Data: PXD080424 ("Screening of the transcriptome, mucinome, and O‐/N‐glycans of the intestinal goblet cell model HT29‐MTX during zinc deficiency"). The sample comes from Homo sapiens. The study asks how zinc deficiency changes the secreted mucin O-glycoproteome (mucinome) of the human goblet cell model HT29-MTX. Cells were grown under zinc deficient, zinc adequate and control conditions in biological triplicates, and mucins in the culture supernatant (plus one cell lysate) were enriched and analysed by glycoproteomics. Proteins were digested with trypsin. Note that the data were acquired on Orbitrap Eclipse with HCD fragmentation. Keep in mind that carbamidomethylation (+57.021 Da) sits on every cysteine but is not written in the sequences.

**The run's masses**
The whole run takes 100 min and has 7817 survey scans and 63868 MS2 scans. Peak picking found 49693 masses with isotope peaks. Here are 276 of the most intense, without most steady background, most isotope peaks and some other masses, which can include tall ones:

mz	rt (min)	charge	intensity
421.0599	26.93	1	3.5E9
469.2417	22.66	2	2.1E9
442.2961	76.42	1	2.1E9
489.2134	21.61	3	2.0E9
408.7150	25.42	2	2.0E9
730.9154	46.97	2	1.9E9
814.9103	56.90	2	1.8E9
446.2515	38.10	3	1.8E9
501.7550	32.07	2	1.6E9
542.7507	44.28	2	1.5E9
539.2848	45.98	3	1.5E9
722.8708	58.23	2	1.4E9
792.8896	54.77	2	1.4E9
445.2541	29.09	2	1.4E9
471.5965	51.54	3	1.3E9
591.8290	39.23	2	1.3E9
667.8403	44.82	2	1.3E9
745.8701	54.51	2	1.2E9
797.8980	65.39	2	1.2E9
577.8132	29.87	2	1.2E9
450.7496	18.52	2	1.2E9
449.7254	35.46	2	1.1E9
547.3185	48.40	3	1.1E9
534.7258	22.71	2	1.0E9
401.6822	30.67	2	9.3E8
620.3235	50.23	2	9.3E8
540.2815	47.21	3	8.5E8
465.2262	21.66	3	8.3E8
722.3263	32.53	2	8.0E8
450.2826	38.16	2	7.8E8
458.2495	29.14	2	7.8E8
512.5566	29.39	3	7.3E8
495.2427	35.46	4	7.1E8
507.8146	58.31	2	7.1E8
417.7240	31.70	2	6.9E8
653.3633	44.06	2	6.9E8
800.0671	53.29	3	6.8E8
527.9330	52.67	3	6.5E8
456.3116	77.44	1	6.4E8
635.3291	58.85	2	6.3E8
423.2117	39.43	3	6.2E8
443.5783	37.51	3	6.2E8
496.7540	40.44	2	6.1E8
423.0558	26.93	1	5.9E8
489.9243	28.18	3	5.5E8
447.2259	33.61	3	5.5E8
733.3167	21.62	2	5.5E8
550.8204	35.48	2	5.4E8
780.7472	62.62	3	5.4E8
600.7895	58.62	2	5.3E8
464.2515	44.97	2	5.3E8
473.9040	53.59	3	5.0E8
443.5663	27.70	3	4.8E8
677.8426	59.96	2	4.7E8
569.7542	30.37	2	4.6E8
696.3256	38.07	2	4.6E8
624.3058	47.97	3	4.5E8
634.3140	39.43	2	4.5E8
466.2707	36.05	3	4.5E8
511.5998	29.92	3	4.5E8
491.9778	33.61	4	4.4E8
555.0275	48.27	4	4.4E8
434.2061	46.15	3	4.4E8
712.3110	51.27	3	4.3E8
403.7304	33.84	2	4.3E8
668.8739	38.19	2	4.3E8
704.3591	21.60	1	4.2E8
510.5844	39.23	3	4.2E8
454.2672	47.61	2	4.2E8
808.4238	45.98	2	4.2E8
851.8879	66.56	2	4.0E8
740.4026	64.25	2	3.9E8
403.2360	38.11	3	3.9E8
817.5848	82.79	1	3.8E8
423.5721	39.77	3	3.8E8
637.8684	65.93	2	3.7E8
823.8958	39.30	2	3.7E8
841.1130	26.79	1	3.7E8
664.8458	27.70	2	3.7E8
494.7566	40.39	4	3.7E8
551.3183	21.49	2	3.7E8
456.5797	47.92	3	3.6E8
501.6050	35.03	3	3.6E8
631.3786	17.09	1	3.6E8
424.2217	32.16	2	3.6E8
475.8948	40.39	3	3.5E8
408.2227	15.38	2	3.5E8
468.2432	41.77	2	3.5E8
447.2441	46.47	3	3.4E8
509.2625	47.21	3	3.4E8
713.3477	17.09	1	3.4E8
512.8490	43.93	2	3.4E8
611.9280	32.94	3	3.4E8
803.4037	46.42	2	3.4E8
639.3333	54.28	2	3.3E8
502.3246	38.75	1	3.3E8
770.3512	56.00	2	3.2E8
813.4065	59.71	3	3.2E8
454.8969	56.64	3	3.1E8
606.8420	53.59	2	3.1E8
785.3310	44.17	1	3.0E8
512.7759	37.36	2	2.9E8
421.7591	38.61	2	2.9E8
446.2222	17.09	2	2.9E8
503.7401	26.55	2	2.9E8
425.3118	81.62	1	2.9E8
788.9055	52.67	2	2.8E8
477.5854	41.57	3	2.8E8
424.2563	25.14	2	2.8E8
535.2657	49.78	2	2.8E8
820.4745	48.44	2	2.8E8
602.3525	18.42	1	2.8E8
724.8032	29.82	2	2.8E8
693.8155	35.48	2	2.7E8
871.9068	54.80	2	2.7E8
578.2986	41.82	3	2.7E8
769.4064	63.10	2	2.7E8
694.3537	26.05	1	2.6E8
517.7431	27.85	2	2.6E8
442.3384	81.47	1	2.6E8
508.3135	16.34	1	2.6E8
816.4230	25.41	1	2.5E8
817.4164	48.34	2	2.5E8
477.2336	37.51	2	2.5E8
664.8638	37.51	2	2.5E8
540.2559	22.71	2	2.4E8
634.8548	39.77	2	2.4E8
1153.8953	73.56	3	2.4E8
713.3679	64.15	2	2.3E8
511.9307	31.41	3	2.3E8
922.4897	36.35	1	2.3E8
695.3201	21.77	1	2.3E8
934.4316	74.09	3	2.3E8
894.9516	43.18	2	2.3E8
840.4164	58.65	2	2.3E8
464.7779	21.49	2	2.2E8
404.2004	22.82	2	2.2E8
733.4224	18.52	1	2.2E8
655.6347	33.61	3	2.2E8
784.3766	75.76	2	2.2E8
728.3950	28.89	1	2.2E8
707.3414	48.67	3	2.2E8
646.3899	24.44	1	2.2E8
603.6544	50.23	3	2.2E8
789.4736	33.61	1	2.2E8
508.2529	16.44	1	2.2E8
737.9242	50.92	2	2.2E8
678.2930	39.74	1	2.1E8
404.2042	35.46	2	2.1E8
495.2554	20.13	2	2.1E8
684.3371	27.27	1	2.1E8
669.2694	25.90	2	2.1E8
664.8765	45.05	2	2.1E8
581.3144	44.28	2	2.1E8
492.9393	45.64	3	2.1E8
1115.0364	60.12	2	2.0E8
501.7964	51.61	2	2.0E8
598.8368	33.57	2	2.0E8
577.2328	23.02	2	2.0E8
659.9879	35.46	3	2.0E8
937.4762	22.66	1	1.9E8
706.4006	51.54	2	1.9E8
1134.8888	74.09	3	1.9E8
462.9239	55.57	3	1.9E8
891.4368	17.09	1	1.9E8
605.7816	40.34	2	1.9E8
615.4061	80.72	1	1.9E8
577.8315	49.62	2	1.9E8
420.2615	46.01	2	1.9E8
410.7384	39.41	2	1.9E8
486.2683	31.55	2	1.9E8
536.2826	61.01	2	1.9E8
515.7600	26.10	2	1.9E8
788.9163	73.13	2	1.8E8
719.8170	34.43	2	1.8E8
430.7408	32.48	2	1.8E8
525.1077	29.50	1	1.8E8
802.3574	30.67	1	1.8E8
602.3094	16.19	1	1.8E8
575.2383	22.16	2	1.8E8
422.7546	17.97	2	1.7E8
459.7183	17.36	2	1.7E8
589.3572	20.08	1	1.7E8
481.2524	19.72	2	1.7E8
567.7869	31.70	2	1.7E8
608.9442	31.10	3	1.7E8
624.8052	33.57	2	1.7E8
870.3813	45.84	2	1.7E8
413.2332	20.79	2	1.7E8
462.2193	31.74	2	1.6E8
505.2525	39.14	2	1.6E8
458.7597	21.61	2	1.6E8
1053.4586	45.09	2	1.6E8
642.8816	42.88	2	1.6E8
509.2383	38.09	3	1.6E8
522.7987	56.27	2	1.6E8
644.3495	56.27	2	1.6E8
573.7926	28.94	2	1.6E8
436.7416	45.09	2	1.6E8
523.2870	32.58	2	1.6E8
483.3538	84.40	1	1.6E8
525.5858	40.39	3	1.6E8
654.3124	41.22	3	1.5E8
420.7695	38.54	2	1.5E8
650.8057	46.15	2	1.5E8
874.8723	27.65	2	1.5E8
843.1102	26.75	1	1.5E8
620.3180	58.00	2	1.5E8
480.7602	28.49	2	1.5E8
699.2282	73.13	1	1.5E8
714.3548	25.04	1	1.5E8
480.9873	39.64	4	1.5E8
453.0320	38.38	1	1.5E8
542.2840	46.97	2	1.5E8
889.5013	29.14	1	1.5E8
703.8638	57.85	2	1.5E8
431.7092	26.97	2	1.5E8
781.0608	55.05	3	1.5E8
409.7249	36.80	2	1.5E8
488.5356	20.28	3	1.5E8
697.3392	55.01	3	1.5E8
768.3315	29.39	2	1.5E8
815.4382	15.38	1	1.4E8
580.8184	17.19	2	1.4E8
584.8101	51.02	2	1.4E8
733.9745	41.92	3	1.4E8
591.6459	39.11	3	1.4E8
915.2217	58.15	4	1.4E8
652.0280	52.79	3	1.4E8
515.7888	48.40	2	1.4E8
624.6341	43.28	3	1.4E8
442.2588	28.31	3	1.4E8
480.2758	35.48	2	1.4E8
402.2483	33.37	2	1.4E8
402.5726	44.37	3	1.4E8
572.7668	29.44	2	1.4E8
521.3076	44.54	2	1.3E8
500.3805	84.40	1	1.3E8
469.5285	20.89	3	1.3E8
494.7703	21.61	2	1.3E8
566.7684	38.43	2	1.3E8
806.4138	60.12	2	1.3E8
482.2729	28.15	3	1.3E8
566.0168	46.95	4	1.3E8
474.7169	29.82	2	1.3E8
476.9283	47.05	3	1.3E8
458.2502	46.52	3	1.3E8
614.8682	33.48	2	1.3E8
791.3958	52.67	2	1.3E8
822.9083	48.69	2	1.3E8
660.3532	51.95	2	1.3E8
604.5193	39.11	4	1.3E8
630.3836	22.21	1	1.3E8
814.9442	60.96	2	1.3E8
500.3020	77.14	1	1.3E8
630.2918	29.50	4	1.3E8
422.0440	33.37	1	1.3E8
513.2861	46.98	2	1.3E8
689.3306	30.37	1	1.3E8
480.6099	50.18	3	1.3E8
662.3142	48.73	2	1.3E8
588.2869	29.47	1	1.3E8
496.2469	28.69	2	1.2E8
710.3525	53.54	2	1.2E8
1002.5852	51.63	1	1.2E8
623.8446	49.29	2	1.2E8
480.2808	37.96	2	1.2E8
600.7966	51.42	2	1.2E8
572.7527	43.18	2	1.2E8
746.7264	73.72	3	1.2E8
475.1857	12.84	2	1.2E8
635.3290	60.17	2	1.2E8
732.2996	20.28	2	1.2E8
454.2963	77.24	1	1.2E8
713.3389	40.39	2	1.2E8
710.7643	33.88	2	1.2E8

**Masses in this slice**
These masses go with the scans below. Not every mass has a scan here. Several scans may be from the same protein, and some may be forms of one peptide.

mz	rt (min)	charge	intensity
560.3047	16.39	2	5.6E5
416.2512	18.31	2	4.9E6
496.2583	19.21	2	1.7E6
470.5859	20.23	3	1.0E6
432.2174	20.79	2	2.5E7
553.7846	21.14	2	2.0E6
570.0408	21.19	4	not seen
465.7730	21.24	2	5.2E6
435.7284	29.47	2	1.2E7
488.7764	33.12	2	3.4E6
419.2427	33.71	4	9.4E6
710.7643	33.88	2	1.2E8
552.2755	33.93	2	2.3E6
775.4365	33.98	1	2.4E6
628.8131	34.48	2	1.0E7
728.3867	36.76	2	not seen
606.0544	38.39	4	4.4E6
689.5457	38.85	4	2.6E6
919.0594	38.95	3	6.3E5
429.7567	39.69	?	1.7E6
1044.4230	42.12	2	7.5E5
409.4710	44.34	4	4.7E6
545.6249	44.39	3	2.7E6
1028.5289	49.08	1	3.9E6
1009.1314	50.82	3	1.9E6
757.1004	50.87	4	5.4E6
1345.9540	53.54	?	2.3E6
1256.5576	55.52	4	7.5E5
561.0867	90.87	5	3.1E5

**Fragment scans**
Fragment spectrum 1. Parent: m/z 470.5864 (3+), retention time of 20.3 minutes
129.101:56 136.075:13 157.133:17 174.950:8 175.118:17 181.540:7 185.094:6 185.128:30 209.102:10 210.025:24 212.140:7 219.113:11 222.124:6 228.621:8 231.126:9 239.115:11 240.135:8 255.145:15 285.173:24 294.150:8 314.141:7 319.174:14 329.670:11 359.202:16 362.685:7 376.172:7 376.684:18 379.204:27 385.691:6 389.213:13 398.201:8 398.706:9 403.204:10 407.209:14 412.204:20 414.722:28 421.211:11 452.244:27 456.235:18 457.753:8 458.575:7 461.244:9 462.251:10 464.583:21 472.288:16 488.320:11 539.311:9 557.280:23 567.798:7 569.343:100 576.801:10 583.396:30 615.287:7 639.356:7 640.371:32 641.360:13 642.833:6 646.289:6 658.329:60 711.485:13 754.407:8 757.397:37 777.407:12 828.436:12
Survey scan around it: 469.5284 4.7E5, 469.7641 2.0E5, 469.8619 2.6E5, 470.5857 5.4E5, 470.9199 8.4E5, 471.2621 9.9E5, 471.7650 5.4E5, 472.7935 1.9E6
Peak identities:
y1	175.12
y3	359.20
y4	472.29
y5	569.34
y5 2+	285.17
y6	640.37
y8 2+	457.75
y10 2+	576.80
b6 2+	385.69
b7 2+	421.21
y2-NH3	255.15
y10-H2O 2+	567.80
b2-H2O	240.14
b6-H2O 2+	376.68
b7-H2O 2+	412.20
parent-H2O 3+	464.58
int HTH	376.17
ID: EKHTHHAPLSPR
Confidence in the match: 99%

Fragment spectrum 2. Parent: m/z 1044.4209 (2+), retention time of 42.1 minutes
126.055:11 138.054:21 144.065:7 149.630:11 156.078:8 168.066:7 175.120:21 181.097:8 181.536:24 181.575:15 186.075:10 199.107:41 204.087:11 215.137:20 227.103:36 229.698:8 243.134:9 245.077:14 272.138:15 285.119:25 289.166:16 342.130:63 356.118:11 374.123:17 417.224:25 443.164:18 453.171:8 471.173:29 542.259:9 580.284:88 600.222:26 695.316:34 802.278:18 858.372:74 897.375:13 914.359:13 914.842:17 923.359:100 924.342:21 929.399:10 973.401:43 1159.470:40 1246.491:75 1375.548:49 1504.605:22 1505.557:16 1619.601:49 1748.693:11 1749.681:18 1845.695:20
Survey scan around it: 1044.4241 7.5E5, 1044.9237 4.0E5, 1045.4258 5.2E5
Peak identities:
y1	175.12
y2	289.17
y3	417.22
y4	580.28
y5	695.32
y6	858.37
y7	973.40
y9	1159.47
y10	1246.49
y11	1375.55
y12	1504.61
y13	1619.60
y15	1845.70
y15 2+	923.36
b2	243.13
y2-NH3	272.14
y15-H2O 2+	914.36
y15-NH3 2+	914.84
a2	215.14
int EP-CO	199.11
int EP	227.10
int ED	245.08
int PED	342.13
int EDE	374.12
int EPED	471.17
ID: LEPEDEESDADYDYQNR
Confidence in the match: 99%

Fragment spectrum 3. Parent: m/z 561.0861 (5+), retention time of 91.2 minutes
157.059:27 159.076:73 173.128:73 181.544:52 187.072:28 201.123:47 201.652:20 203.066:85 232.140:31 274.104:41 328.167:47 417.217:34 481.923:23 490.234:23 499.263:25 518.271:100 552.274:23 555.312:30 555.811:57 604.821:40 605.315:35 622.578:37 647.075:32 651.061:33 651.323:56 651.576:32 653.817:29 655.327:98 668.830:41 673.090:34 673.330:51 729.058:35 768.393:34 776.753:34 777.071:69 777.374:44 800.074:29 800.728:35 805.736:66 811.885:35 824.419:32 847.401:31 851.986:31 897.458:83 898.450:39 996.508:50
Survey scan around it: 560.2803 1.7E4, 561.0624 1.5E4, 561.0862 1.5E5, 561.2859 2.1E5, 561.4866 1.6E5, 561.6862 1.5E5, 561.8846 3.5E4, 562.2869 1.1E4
Peak identities: no ion series assigned
ID: unknown

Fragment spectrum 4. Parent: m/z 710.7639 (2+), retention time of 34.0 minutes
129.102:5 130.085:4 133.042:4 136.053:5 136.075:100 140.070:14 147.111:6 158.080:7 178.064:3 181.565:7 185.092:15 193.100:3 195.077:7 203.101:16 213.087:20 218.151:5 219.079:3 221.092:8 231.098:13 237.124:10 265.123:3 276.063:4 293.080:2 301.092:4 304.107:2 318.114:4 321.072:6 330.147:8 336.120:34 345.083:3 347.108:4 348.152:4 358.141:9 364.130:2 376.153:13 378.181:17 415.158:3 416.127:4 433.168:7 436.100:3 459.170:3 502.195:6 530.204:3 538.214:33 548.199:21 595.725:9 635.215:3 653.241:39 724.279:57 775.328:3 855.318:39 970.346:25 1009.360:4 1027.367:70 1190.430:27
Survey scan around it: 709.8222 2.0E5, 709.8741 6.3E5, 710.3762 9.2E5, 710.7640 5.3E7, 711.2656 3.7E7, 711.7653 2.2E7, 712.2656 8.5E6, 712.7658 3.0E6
Peak identities: no ion series assigned
ID: not identified

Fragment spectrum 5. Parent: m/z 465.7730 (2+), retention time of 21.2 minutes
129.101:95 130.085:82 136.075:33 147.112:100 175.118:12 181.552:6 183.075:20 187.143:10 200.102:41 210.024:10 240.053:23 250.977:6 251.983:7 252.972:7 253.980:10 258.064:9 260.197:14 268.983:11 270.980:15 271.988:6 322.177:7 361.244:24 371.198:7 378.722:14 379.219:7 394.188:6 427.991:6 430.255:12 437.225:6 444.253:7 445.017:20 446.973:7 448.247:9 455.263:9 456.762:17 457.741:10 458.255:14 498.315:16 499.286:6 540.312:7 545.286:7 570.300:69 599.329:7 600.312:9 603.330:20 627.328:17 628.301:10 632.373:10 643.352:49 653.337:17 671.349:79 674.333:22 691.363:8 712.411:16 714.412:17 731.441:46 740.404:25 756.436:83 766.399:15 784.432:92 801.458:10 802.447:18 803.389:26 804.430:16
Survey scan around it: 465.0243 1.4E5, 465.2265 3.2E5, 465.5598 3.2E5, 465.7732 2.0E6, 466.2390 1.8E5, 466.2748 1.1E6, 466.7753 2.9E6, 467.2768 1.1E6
Peak identities:
y1	147.11
y2	260.20
y3	361.24
y5	632.37
y6	731.44
y7 2+	430.26
b2	200.10
b5	570.30
b6	671.35
b7	784.43
y1-H2O	129.10
y1-NH3	130.09
y6-NH3	714.41
b2-NH3	183.08
b6-H2O	653.34
a6	643.35
a7	756.44
parent-H2O 2+	456.76
ID: AQVRDTLK
Confidence in the match: 99%

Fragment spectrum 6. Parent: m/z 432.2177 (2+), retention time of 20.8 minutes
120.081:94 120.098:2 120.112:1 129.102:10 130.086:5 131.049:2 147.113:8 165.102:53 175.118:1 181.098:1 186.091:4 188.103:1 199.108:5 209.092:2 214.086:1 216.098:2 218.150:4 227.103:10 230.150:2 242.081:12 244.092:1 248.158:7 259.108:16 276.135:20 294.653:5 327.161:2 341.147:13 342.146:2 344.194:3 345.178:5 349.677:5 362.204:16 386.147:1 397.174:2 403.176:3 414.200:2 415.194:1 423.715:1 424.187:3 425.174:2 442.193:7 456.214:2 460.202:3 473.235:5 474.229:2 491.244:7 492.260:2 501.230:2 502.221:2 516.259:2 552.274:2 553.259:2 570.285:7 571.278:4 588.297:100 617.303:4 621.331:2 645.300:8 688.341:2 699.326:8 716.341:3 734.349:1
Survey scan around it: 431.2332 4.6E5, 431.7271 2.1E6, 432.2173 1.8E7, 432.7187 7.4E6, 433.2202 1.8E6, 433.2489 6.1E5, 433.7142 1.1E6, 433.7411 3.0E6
Peak identities:
y1	147.11
y2	248.16
y3	362.20
y4	491.24
y5	588.30
y5 2+	294.65
b2	276.14
b4	502.22
y1-H2O	129.10
y1-NH3	130.09
y2-H2O	230.15
y3-H2O	344.19
y3-NH3	345.18
y4-H2O	473.24
y5-H2O	570.29
y5-NH3	571.28
y6-NH3	699.33
y6-H2O 2+	349.68
b2-NH3	259.11
int NT-CO	188.10
int PE-CO	199.11
int PE-H2O	209.09
int NT	216.10
int PE	227.10
int EN	244.09
int PEN	341.15
int PENT	442.19
immonium F	120.08
ID: FQPENTK
Confidence in the match: 99%

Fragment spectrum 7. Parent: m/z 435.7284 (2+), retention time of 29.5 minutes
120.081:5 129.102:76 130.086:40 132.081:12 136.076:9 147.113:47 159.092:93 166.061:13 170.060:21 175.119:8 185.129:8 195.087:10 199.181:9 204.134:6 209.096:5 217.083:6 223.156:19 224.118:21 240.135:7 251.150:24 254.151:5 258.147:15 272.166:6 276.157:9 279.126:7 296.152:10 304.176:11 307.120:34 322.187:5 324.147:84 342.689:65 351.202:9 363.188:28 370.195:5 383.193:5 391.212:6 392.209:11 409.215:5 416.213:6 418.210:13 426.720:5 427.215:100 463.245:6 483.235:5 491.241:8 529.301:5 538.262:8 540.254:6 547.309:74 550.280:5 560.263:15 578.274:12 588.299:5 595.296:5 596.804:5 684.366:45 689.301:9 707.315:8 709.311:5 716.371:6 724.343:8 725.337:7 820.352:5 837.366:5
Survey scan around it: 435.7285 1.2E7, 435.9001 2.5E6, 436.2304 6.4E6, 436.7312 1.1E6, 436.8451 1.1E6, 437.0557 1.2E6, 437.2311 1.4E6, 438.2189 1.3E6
Peak identities:
y1	147.11
y2	276.16
y3	363.19
y5	547.31
y6	684.37
y6 2+	342.69
b2	324.15
b5	595.30
b6	724.34
y1-H2O	129.10
y1-NH3	130.09
y2-H2O	258.15
y4-H2O	416.21
y5-H2O	529.30
a2	296.15
parent-H2O 2+	426.72
parent-NH3 2+	427.22
int LA	185.13
int SE	217.08
int HL-CO	223.16
int HL	251.15
int HLA	322.19
immonium W	159.09
ID: WHLASEK
Confidence in the match: 99%

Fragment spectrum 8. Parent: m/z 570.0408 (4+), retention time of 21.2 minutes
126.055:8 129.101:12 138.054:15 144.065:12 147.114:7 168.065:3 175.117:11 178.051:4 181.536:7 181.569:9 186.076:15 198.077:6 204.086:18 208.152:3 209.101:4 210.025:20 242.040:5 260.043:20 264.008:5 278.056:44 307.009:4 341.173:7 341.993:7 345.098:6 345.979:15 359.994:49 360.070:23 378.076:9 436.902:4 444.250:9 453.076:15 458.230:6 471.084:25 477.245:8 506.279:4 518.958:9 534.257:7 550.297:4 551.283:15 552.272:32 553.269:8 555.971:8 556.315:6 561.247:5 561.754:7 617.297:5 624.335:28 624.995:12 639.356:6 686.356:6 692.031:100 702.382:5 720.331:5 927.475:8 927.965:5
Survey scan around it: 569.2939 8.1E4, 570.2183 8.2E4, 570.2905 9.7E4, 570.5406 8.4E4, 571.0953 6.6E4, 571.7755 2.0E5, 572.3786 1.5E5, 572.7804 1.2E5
Peak identities: no ion series assigned
ID: no reliable match

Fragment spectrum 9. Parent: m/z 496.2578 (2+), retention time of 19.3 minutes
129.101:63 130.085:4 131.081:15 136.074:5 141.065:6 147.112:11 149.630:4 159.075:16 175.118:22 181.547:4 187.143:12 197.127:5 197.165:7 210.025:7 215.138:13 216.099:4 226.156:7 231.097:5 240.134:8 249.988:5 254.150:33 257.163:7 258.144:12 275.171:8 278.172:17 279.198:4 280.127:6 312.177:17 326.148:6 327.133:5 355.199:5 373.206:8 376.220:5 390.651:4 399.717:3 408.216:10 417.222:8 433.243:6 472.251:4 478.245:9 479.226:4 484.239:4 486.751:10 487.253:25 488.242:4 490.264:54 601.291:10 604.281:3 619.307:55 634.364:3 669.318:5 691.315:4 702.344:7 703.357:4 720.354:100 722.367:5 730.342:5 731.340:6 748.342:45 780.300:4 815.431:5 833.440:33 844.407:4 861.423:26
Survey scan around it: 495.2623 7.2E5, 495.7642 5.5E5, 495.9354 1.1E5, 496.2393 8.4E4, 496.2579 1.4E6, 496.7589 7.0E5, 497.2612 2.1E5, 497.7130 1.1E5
Peak identities:
y1	147.11
y2	275.17
y3	376.22
y4	433.24
y5	490.26
y6	619.31
y7	720.35
y8	833.44
y8 2+	417.22
b2	159.08
b4	373.21
y1-H2O	129.10
y1-NH3	130.09
y2-H2O	257.16
y2-NH3	258.14
y5-H2O	472.25
y6-H2O	601.29
y7-H2O	702.34
y8-H2O	815.43
y8-H2O 2+	408.22
b2-H2O	141.07
b3-H2O	254.15
b4-H2O	355.20
b5-H2O	484.24
a2	131.08
parent-H2O 2+	487.25
int TL-CO	187.14
int TL-H2O	197.13
int TL	215.14
int GGT	216.10
int TE	231.10
ID: GTLTEGGTQK
Confidence in the match: 99%

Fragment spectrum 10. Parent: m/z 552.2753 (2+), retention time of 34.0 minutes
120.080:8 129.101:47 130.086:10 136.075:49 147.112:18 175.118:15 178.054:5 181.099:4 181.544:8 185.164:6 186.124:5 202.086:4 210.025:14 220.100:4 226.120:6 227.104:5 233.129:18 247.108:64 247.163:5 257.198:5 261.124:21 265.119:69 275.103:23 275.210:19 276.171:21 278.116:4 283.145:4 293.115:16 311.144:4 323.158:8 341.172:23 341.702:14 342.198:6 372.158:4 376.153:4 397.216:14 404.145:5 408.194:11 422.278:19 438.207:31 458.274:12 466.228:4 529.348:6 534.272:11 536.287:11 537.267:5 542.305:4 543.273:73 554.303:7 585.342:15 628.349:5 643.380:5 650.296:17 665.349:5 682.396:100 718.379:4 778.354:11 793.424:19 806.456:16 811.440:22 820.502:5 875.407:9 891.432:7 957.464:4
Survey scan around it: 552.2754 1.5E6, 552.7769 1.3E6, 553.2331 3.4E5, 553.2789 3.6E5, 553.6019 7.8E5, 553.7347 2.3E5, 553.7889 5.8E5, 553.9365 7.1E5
Peak identities:
y1	147.11
y2	275.21
y3	422.28
y4	585.34
y5	682.40
y5 2+	341.70
y6	811.44
b2	293.12
y1-H2O	129.10
y1-NH3	130.09
y2-H2O	257.20
y6-H2O	793.42
y6-H2O 2+	397.22
b2-H2O	275.10
b3-H2O	404.15
a2	265.12
parent-H2O 2+	543.27
int EP	227.10
int PY-CO	233.13
int PY	261.12
int FK	276.17
int PYF	408.19
int PYFK	536.29
immonium F	120.08
immonium Y	136.08
ID: EYEPYFKK
Confidence in the match: 99%

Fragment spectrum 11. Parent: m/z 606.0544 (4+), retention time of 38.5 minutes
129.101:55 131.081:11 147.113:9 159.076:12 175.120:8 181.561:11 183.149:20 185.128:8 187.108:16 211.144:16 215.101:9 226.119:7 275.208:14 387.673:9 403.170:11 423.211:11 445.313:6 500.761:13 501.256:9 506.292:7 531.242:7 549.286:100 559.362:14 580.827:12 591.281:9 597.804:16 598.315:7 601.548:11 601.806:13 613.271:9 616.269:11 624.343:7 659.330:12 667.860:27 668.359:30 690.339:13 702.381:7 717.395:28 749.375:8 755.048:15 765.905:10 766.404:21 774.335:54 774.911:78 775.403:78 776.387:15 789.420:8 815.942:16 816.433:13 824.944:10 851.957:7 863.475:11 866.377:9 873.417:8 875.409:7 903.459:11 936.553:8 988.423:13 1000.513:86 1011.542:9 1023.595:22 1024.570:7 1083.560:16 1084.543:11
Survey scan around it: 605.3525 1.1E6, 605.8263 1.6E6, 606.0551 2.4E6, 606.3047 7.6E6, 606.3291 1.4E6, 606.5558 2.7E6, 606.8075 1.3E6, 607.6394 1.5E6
Peak identities:
y1	147.11
y2	275.21
y4	445.31
y5	559.36
y8	936.55
y9	1023.60
y10 2+	580.83
y11 2+	624.34
y12 2+	667.86
y13 2+	717.40
y14 2+	774.91
y20 3+	755.05
b2	159.08
b5	531.24
b7	774.34
b7 2+	387.67
b9	988.42
y1-H2O	129.10
y14-H2O 2+	765.91
y14-NH3 2+	766.40
b16-H2O 2+	866.38
a2	131.08
parent-H2O 4+	601.55
parent-NH3 4+	601.81
y12 2+ 13C	668.36
ID: GTDKEQDVDVSSHSYTINGLKK
Confidence in the match: 99%

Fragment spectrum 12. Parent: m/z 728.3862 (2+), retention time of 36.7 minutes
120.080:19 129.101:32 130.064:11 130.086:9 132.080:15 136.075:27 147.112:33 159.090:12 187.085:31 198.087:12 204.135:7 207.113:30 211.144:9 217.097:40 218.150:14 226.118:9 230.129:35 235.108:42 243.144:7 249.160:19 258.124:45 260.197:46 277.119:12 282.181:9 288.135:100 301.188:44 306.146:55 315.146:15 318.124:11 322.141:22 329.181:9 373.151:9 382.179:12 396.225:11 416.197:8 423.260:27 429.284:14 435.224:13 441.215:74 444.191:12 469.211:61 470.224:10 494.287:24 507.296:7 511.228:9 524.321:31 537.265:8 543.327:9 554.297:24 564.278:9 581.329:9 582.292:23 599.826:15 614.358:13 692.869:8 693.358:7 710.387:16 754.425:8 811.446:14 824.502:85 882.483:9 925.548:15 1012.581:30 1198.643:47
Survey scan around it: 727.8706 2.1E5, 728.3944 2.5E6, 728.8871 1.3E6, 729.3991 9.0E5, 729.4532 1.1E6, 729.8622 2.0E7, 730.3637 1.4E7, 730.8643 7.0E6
Peak identities:
y1	147.11
y2	204.14
y3	301.19
y4	429.28
y5	543.33
y6	614.36
y8	824.50
y9	925.55
y10	1012.58
y12	1198.64
y12 2+	599.83
y13 2+	692.87
b2	258.12
b3	315.15
b4	444.19
y1-H2O	129.10
y1-NH3	130.09
a2	230.13
a4	416.20
int PLA	282.18
int WGE	373.15
int PLAN	396.23
int PLANK	524.32
immonium W	159.09
ID: AWGESTPLANKPGK
Confidence in the match: 99%

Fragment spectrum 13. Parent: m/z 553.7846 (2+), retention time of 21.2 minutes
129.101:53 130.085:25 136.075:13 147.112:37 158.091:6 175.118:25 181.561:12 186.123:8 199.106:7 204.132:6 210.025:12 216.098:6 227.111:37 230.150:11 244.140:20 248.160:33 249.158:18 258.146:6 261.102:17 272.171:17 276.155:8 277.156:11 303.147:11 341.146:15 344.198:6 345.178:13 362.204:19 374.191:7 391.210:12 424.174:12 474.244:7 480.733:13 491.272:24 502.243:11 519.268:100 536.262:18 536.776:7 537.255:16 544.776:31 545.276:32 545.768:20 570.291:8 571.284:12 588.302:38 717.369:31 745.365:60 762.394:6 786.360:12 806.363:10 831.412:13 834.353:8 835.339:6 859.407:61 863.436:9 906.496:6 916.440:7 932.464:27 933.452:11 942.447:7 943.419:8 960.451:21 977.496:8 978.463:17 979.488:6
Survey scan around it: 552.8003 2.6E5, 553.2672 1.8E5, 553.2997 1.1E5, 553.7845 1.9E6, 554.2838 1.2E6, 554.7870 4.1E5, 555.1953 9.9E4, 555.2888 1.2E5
Relative to scan 6, this peptide measures about 243.13 Da heavier. The peaks in common include that scan's y1, y2, y3 and y5. Shifted by that mass: that scan's b2 to 519.27 (b4 here), b4 to 745.37 (b6 here).
Peak identities:
y1	147.11
y2	248.16
y3	362.20
y5	588.30
y7	863.44
b2	244.14
b3	391.21
b4	519.27
b6	745.37
b7	859.41
b8	960.45
b8 2+	480.73
y1-H2O	129.10
y1-NH3	130.09
y2-H2O	230.15
y3-H2O	344.20
y3-NH3	345.18
y5-H2O	570.29
b2-NH3	227.11
b4-NH3	502.24
b8-H2O	942.45
b8-NH3	943.42
a4	491.27
a6	717.37
a7	831.41
a8	932.46
parent-H2O 2+	544.78
parent-NH3 2+	545.28
int NT	216.10
int PEN	341.15
ID: SRFQPENTK
Confidence in the match: 99%

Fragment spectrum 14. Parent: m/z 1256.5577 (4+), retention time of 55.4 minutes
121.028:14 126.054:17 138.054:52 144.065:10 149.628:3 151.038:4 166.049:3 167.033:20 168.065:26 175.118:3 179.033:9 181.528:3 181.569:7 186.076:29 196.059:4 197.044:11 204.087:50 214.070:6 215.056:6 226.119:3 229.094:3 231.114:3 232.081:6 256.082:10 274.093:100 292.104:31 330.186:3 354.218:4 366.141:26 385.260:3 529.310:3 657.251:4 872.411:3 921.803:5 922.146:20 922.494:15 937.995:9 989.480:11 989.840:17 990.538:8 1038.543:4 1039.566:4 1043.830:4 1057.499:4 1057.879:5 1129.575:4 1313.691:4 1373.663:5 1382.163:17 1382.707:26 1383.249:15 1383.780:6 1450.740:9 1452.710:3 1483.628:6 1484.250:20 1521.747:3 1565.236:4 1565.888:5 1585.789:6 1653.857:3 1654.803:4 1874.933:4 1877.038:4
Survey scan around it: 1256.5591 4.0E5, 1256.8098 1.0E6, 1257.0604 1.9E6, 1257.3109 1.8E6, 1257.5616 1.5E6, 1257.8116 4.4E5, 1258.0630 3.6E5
Peak identities: no ion series assigned
ID: not identified

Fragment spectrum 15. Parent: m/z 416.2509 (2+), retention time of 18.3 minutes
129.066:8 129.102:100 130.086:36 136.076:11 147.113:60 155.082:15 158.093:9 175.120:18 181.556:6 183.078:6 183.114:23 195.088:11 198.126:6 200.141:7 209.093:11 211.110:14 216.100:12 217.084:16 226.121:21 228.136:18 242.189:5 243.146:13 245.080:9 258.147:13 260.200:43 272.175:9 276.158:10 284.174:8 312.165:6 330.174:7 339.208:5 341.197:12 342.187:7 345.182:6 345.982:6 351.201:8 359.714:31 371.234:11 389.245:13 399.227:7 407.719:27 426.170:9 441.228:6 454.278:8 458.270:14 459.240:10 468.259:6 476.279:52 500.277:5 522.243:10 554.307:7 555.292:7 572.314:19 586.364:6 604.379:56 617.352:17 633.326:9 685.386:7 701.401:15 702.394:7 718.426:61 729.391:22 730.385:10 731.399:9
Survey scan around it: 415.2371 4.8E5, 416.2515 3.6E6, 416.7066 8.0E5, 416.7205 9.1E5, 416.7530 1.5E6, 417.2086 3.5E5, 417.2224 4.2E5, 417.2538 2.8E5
Peak identities:
y1	147.11
y2	260.20
y3	389.25
y4	476.28
y5	604.38
y6	718.43
y6 2+	359.71
b2	228.14
b5	572.31
b6	685.39
y1-H2O	129.10
y1-NH3	130.09
y2-H2O	242.19
y3-H2O	371.23
y4-H2O	458.27
y4-NH3	459.24
y5-H2O	586.36
y6-NH3	701.40
y6-NH3 2+	351.20
b2-NH3	211.11
b3-NH3	339.21
b5-H2O	554.31
b5-NH3	555.29
a2	200.14
int KSE	345.18
ID: LNKSELK
Confidence in the match: 90%

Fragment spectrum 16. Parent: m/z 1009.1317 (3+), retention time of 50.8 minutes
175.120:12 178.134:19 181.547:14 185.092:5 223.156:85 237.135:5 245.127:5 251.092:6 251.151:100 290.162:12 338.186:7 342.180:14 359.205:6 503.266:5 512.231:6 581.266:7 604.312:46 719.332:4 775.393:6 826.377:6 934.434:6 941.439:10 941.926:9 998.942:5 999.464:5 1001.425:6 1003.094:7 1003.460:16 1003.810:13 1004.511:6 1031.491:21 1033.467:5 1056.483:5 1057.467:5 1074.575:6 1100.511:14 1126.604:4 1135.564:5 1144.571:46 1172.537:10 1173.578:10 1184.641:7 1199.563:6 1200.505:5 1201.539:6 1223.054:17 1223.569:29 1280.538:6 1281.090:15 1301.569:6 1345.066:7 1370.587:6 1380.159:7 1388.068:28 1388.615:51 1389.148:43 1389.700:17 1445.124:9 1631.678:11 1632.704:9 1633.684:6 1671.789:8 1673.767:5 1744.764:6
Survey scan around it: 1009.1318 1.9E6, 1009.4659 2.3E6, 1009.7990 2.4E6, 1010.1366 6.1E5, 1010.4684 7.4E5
Peak identities:
y1	175.12
y3	359.21
y5	503.27
y6	604.31
y7	719.33
y9	934.43
y10	1031.49
y11	1144.57
y13	1388.62
y15	1671.79
y20 2+	1100.51
y22 2+	1172.54
y23 2+	1223.05
b2	251.15
b3	338.19
b5	581.27
b8	826.38
y2-NH3	245.13
y3-NH3	342.18
y18-H2O 2+	999.46
a2	223.16
parent-NH3 3+	1003.46
int SP	185.09
ID: HLSQDTGSPSGMRPWEDLPSQDTGSPSR
Confidence in the match: 99%

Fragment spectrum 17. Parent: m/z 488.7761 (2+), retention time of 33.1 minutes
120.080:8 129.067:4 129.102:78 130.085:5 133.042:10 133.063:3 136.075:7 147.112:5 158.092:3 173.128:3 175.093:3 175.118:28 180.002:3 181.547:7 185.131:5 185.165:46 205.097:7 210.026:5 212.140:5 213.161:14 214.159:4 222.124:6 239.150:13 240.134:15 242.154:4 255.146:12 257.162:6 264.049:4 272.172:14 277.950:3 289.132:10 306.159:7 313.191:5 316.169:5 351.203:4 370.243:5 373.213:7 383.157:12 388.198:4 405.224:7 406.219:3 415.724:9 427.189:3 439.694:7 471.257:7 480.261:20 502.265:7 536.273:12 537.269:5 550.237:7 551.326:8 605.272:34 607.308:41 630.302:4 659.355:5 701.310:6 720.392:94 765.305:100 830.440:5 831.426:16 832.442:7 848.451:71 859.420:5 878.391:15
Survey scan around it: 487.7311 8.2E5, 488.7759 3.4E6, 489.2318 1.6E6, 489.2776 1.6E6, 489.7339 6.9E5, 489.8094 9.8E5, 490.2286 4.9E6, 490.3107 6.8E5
Peak identities:
y1	175.12
y2	306.16
y3	405.22
y4	536.27
y5	607.31
y6	720.39
y7	848.45
b2	257.16
b3	370.24
y1-NH3	158.09
y2-NH3	289.13
y3-NH3	388.20
y7-NH3	831.43
b2-H2O	239.15
b2-NH3	240.13
b4-H2O 2+	212.14
parent-NH3 2+	480.26
int QLA	313.19
int LAM	316.17
ID: KQLAMVMR
Confidence in the match: 99%

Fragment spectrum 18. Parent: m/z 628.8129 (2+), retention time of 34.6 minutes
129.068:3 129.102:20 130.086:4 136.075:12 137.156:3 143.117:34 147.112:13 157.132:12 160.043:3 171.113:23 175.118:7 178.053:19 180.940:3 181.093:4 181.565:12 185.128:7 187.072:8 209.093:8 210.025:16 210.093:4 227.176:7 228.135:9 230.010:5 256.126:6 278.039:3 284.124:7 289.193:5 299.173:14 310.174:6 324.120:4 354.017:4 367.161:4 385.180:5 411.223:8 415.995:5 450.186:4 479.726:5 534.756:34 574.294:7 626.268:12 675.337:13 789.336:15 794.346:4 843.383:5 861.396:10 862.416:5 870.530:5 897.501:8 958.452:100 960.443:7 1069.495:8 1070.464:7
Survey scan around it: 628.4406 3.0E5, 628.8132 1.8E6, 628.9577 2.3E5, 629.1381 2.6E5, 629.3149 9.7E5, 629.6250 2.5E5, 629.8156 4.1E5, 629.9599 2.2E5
Peak identities:
y1	147.11
y2	310.17
y3	411.22
y4	574.29
y5	675.34
y7	861.40
y8	958.45
y8 2+	479.73
b2	171.11
b3	299.17
y1-H2O	129.10
y1-NH3	130.09
y7-H2O	843.38
y9-NH3	1069.50
y9-H2O 2+	534.76
a2	143.12
int GE	187.07
int VQ	228.14
int PGE	284.12
immonium Y	136.08
ID: AVQPGETYTYK
Confidence in the match: 99%

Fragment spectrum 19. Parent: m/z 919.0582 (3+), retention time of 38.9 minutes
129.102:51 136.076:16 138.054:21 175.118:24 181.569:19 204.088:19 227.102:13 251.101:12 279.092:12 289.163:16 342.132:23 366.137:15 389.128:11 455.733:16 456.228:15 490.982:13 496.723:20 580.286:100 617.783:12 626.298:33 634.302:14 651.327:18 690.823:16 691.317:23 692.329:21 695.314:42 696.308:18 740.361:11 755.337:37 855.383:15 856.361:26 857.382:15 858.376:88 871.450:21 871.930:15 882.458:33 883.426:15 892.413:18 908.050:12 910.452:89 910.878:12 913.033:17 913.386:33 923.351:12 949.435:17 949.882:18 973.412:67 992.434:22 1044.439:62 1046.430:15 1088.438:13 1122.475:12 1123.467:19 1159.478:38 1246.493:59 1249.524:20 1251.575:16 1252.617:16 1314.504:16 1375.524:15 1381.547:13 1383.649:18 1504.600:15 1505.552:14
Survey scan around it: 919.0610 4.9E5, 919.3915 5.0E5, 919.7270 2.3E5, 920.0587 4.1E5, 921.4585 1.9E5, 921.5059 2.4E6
Compared with scan 2, the neutral mass is about 667.33 Da heavier. Recurring here: that scan's y5, y6, y7, y9, y10, y11, y12 and y15 2+. Shifted by that mass: scan 2's b2 to 910.45 (b7 here).
Peak identities:
y1	175.12
y2	289.16
y4	580.29
y5	695.31
y6	858.38
y7	973.41
y8	1044.44
y9	1159.48
y10	1246.49
y11	1375.52
y12	1504.60
y15 2+	923.35
y18 2+	1122.48
b7	910.45
b7 2+	455.73
b10	1251.58
b10 2+	626.30
b11 2+	690.82
b12 2+	755.34
b14 2+	856.36
b18 2+	1088.44
b10-NH3 2+	617.78
a7	882.46
parent-NH3 3+	913.39
int EP	227.10
int PED	342.13
immonium Y	136.08
ID: KMHDRLEPEDEESDADYDYQNR
Confidence in the match: 99%

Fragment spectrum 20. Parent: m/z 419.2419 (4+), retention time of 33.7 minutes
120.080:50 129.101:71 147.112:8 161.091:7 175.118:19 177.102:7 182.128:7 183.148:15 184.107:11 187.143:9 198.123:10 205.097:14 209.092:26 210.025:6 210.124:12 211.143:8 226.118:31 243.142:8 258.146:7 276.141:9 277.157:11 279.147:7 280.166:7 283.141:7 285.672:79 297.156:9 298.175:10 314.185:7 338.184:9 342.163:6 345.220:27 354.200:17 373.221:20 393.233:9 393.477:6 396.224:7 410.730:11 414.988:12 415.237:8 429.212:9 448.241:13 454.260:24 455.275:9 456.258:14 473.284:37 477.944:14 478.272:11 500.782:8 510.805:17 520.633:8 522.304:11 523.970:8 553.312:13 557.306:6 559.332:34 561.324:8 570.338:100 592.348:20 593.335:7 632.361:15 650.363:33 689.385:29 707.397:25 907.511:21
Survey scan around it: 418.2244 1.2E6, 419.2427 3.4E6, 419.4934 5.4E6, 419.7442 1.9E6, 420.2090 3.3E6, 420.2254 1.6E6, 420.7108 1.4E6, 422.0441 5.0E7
Peak identities:
y1	175.12
y3	345.22
y4	473.28
y5	570.34
y5 2+	285.67
y6	707.40
y6 2+	354.20
y8	907.51
y8 2+	454.26
y9 2+	510.81
y10 2+	559.33
y10 3+	373.22
y13 3+	477.94
y14 3+	520.63
b2	243.14
b3	314.19
b4	429.21
b5	557.31
y4-H2O	455.28
y4-NH3	456.26
y5-NH3	553.31
y5-NH3 2+	277.16
b2-NH3	226.12
b3-NH3	297.16
parent-NH3 4+	414.99
int PL-CO	183.15
int PL	211.14
int PLS-H2O	280.17
int PQG	283.14
int PLS	298.18
int SIH	338.18
int PQGI	396.22
parent-NH3 4+ 13C	415.24
ID: NKADKPLSIHPQGIR
Confidence in the match: 99%
Likely also present: FGALTAEK, charge 2, m/z 418.73; its peaks: y1 147.11, b2 205.10, y4 448.24, y5 561.32, y6 632.36, y7 689.39

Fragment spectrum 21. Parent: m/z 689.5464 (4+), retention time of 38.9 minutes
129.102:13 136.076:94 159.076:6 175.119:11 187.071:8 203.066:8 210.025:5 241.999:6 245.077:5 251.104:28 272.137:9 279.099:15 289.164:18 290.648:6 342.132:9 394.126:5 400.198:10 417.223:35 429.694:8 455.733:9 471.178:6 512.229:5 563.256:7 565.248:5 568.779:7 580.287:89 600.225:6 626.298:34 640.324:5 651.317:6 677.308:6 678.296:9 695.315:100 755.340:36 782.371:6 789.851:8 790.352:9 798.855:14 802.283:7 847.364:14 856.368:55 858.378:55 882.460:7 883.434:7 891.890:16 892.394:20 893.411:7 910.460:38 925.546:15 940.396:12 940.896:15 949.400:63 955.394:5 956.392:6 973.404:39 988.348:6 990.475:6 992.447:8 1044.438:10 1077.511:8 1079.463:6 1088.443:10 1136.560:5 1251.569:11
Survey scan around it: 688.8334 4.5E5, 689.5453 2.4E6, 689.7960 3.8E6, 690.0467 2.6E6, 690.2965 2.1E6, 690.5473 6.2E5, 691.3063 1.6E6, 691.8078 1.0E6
Same neutral mass as scan 19, in a different charge state and at about the same time. The peaks in common include scan 19's b18 2+, y1, y2, y4, y5, y6, y7 and y8.
Peak identities:
y1	175.12
y2	289.16
y3	417.22
y4	580.29
y4 2+	290.65
y5	695.32
y6	858.38
y6 2+	429.69
y7	973.40
y8	1044.44
b4	512.23
b7	910.46
b7 2+	455.73
b9	1136.56
b9 2+	568.78
b10 2+	626.30
b12 2+	755.34
b13 2+	798.86
b14 2+	856.37
b15 2+	891.89
b16 2+	949.40
b18 2+	1088.44
y2-NH3	272.14
y3-NH3	400.20
y4-NH3	563.26
y5-H2O	677.31
y7-H2O	955.39
b8-NH3	990.48
b13-H2O 2+	789.85
b14-H2O 2+	847.36
b16-H2O 2+	940.40
b16-NH3 2+	940.90
a7	882.46
int DA-CO	159.08
int DA	187.07
int SD	203.07
int ED	245.08
int DY-CO	251.10
int DY	279.10
int PED	342.13
int DYD	394.13
int EPED	471.18
immonium Y	136.08
b13-H2O 2+ 13C	790.35
b15 2+ 13C	892.39
y7-H2O 13C	956.39
ID: KMHDRLEPEDEESDADYDYQNR
Confidence in the match: 99%

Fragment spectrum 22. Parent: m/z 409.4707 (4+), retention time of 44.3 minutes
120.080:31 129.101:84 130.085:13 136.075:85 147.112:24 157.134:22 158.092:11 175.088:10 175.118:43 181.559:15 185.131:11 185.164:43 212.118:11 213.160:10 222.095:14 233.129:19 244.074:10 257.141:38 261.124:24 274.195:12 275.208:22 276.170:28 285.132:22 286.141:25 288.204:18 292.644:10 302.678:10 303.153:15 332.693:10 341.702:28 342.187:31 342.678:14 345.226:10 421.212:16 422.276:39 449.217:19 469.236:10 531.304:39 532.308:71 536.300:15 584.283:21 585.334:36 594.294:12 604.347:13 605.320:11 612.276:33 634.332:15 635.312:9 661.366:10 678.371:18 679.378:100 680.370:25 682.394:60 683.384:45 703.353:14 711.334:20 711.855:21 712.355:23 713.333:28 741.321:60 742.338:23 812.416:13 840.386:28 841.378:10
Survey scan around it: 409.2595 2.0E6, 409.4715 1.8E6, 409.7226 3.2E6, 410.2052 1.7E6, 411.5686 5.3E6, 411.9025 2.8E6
Relative to scan 10, this peptide measures about 531.32 Da heavier. Recurring here: that scan's y1, y2, y3, y4, y5 and y5 2+.
Peak identities:
y1	147.11
y2	275.21
y3	422.28
y4	585.33
y5	682.39
y5 2+	341.70
y10 2+	711.86
b2	213.16
b5	661.37
y1-H2O	129.10
y1-NH3	130.09
y10-NH3 2+	703.35
a2	185.16
int YRE	449.22
int YREY	612.28
immonium F	120.08
immonium Y	136.08
y10 2+ 13C	712.36
ID: IVYREYEPYFKK
Confidence in the match: 99%

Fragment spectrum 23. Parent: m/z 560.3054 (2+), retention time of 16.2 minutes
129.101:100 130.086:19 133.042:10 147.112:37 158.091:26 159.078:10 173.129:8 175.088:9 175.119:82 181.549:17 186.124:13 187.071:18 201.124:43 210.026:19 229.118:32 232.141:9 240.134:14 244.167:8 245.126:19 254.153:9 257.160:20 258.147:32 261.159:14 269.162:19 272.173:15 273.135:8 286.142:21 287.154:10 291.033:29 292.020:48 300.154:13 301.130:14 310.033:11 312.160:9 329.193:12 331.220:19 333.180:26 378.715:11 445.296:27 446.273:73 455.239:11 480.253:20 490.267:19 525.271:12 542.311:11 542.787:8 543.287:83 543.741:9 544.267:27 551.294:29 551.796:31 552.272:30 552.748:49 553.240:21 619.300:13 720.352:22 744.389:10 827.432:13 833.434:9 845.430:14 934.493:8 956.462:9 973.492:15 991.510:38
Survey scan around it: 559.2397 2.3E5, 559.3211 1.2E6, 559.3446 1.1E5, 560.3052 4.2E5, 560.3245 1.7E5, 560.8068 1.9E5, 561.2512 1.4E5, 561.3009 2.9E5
Relative to scan 9, the neutral mass is about 128.10 Da heavier. Shared peaks include scan 9's y1, y5, y6, y7 and y8.
Peak identities:
y1	147.11
y5	490.27
y6	619.30
y7	720.35
y8	833.43
y9	934.49
y10	991.51
b2	186.12
b8	744.39
b9	845.43
b10	973.49
y1-H2O	129.10
y1-NH3	130.09
y2-H2O	257.16
y2-NH3	258.15
b3-H2O	269.16
b9-H2O	827.43
b10-NH3	956.46
parent-H2O 2+	551.29
parent-NH3 2+	551.80
ID: KGTLTEGGTQK
Confidence in the match: 99%

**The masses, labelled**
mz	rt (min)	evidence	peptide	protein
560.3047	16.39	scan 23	KGTLTEGGTQK	F5
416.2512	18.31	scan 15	LNKSELK	S100A4
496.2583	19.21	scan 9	GTLTEGGTQK	F5
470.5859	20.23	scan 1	EKHTHHAPLSPR	F5
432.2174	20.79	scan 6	FQPENTK	SERPINE2
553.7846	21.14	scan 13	SRFQPENTK	SERPINE2
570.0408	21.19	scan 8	unlabelled	-
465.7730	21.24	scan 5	AQVRDTLK	F5
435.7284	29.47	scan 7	WHLASEK	F5
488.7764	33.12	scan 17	KQLAMVMR	SERPINE2
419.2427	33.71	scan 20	NKADKPLSIHPQGIR	F5
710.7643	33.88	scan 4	unlabelled	-
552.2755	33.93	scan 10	EYEPYFKK	F5
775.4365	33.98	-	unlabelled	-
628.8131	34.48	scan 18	AVQPGETYTYK	F5
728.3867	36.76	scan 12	AWGESTPLANKPGK	F5
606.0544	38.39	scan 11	GTDKEQDVDVSSHSYTINGLKK	NEO1
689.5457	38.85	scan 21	KMHDRLEPEDEESDADYDYQNR	F5
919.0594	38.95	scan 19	KMHDRLEPEDEESDADYDYQNR	F5
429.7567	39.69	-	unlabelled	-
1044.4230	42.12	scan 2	LEPEDEESDADYDYQNR	F5
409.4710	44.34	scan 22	IVYREYEPYFKK	F5
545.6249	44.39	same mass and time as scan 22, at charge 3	IVYREYEPYFKK	F5
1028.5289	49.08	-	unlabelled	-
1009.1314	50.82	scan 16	HLSQDTGSPSGMRPWEDLPSQDTGSPSR	F5
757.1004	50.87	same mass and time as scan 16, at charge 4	HLSQDTGSPSGMRPWEDLPSQDTGSPSR	F5
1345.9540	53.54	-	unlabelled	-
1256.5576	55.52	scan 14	unlabelled	-
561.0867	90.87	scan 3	unlabelled	-

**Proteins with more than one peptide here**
- Scans 1, 2, 5, 7, 9, 10, 12, 16, 18, 19, 20, 21, 22 and 23: 13 peptides of Coagulation factor V (F5, P12259). These scans cover residues 64-75, 104-118, 195-205, 425-432, 474-484, 708-729, 893-920, 947-953, 981-994 and 1035-1046 of its 2224 residues.
- Scans 6, 13 and 17: 3 peptides of Glia-derived nexin (SERPINE2, P07093). These scans cover residues 75-82 and 195-203 of its 398 residues.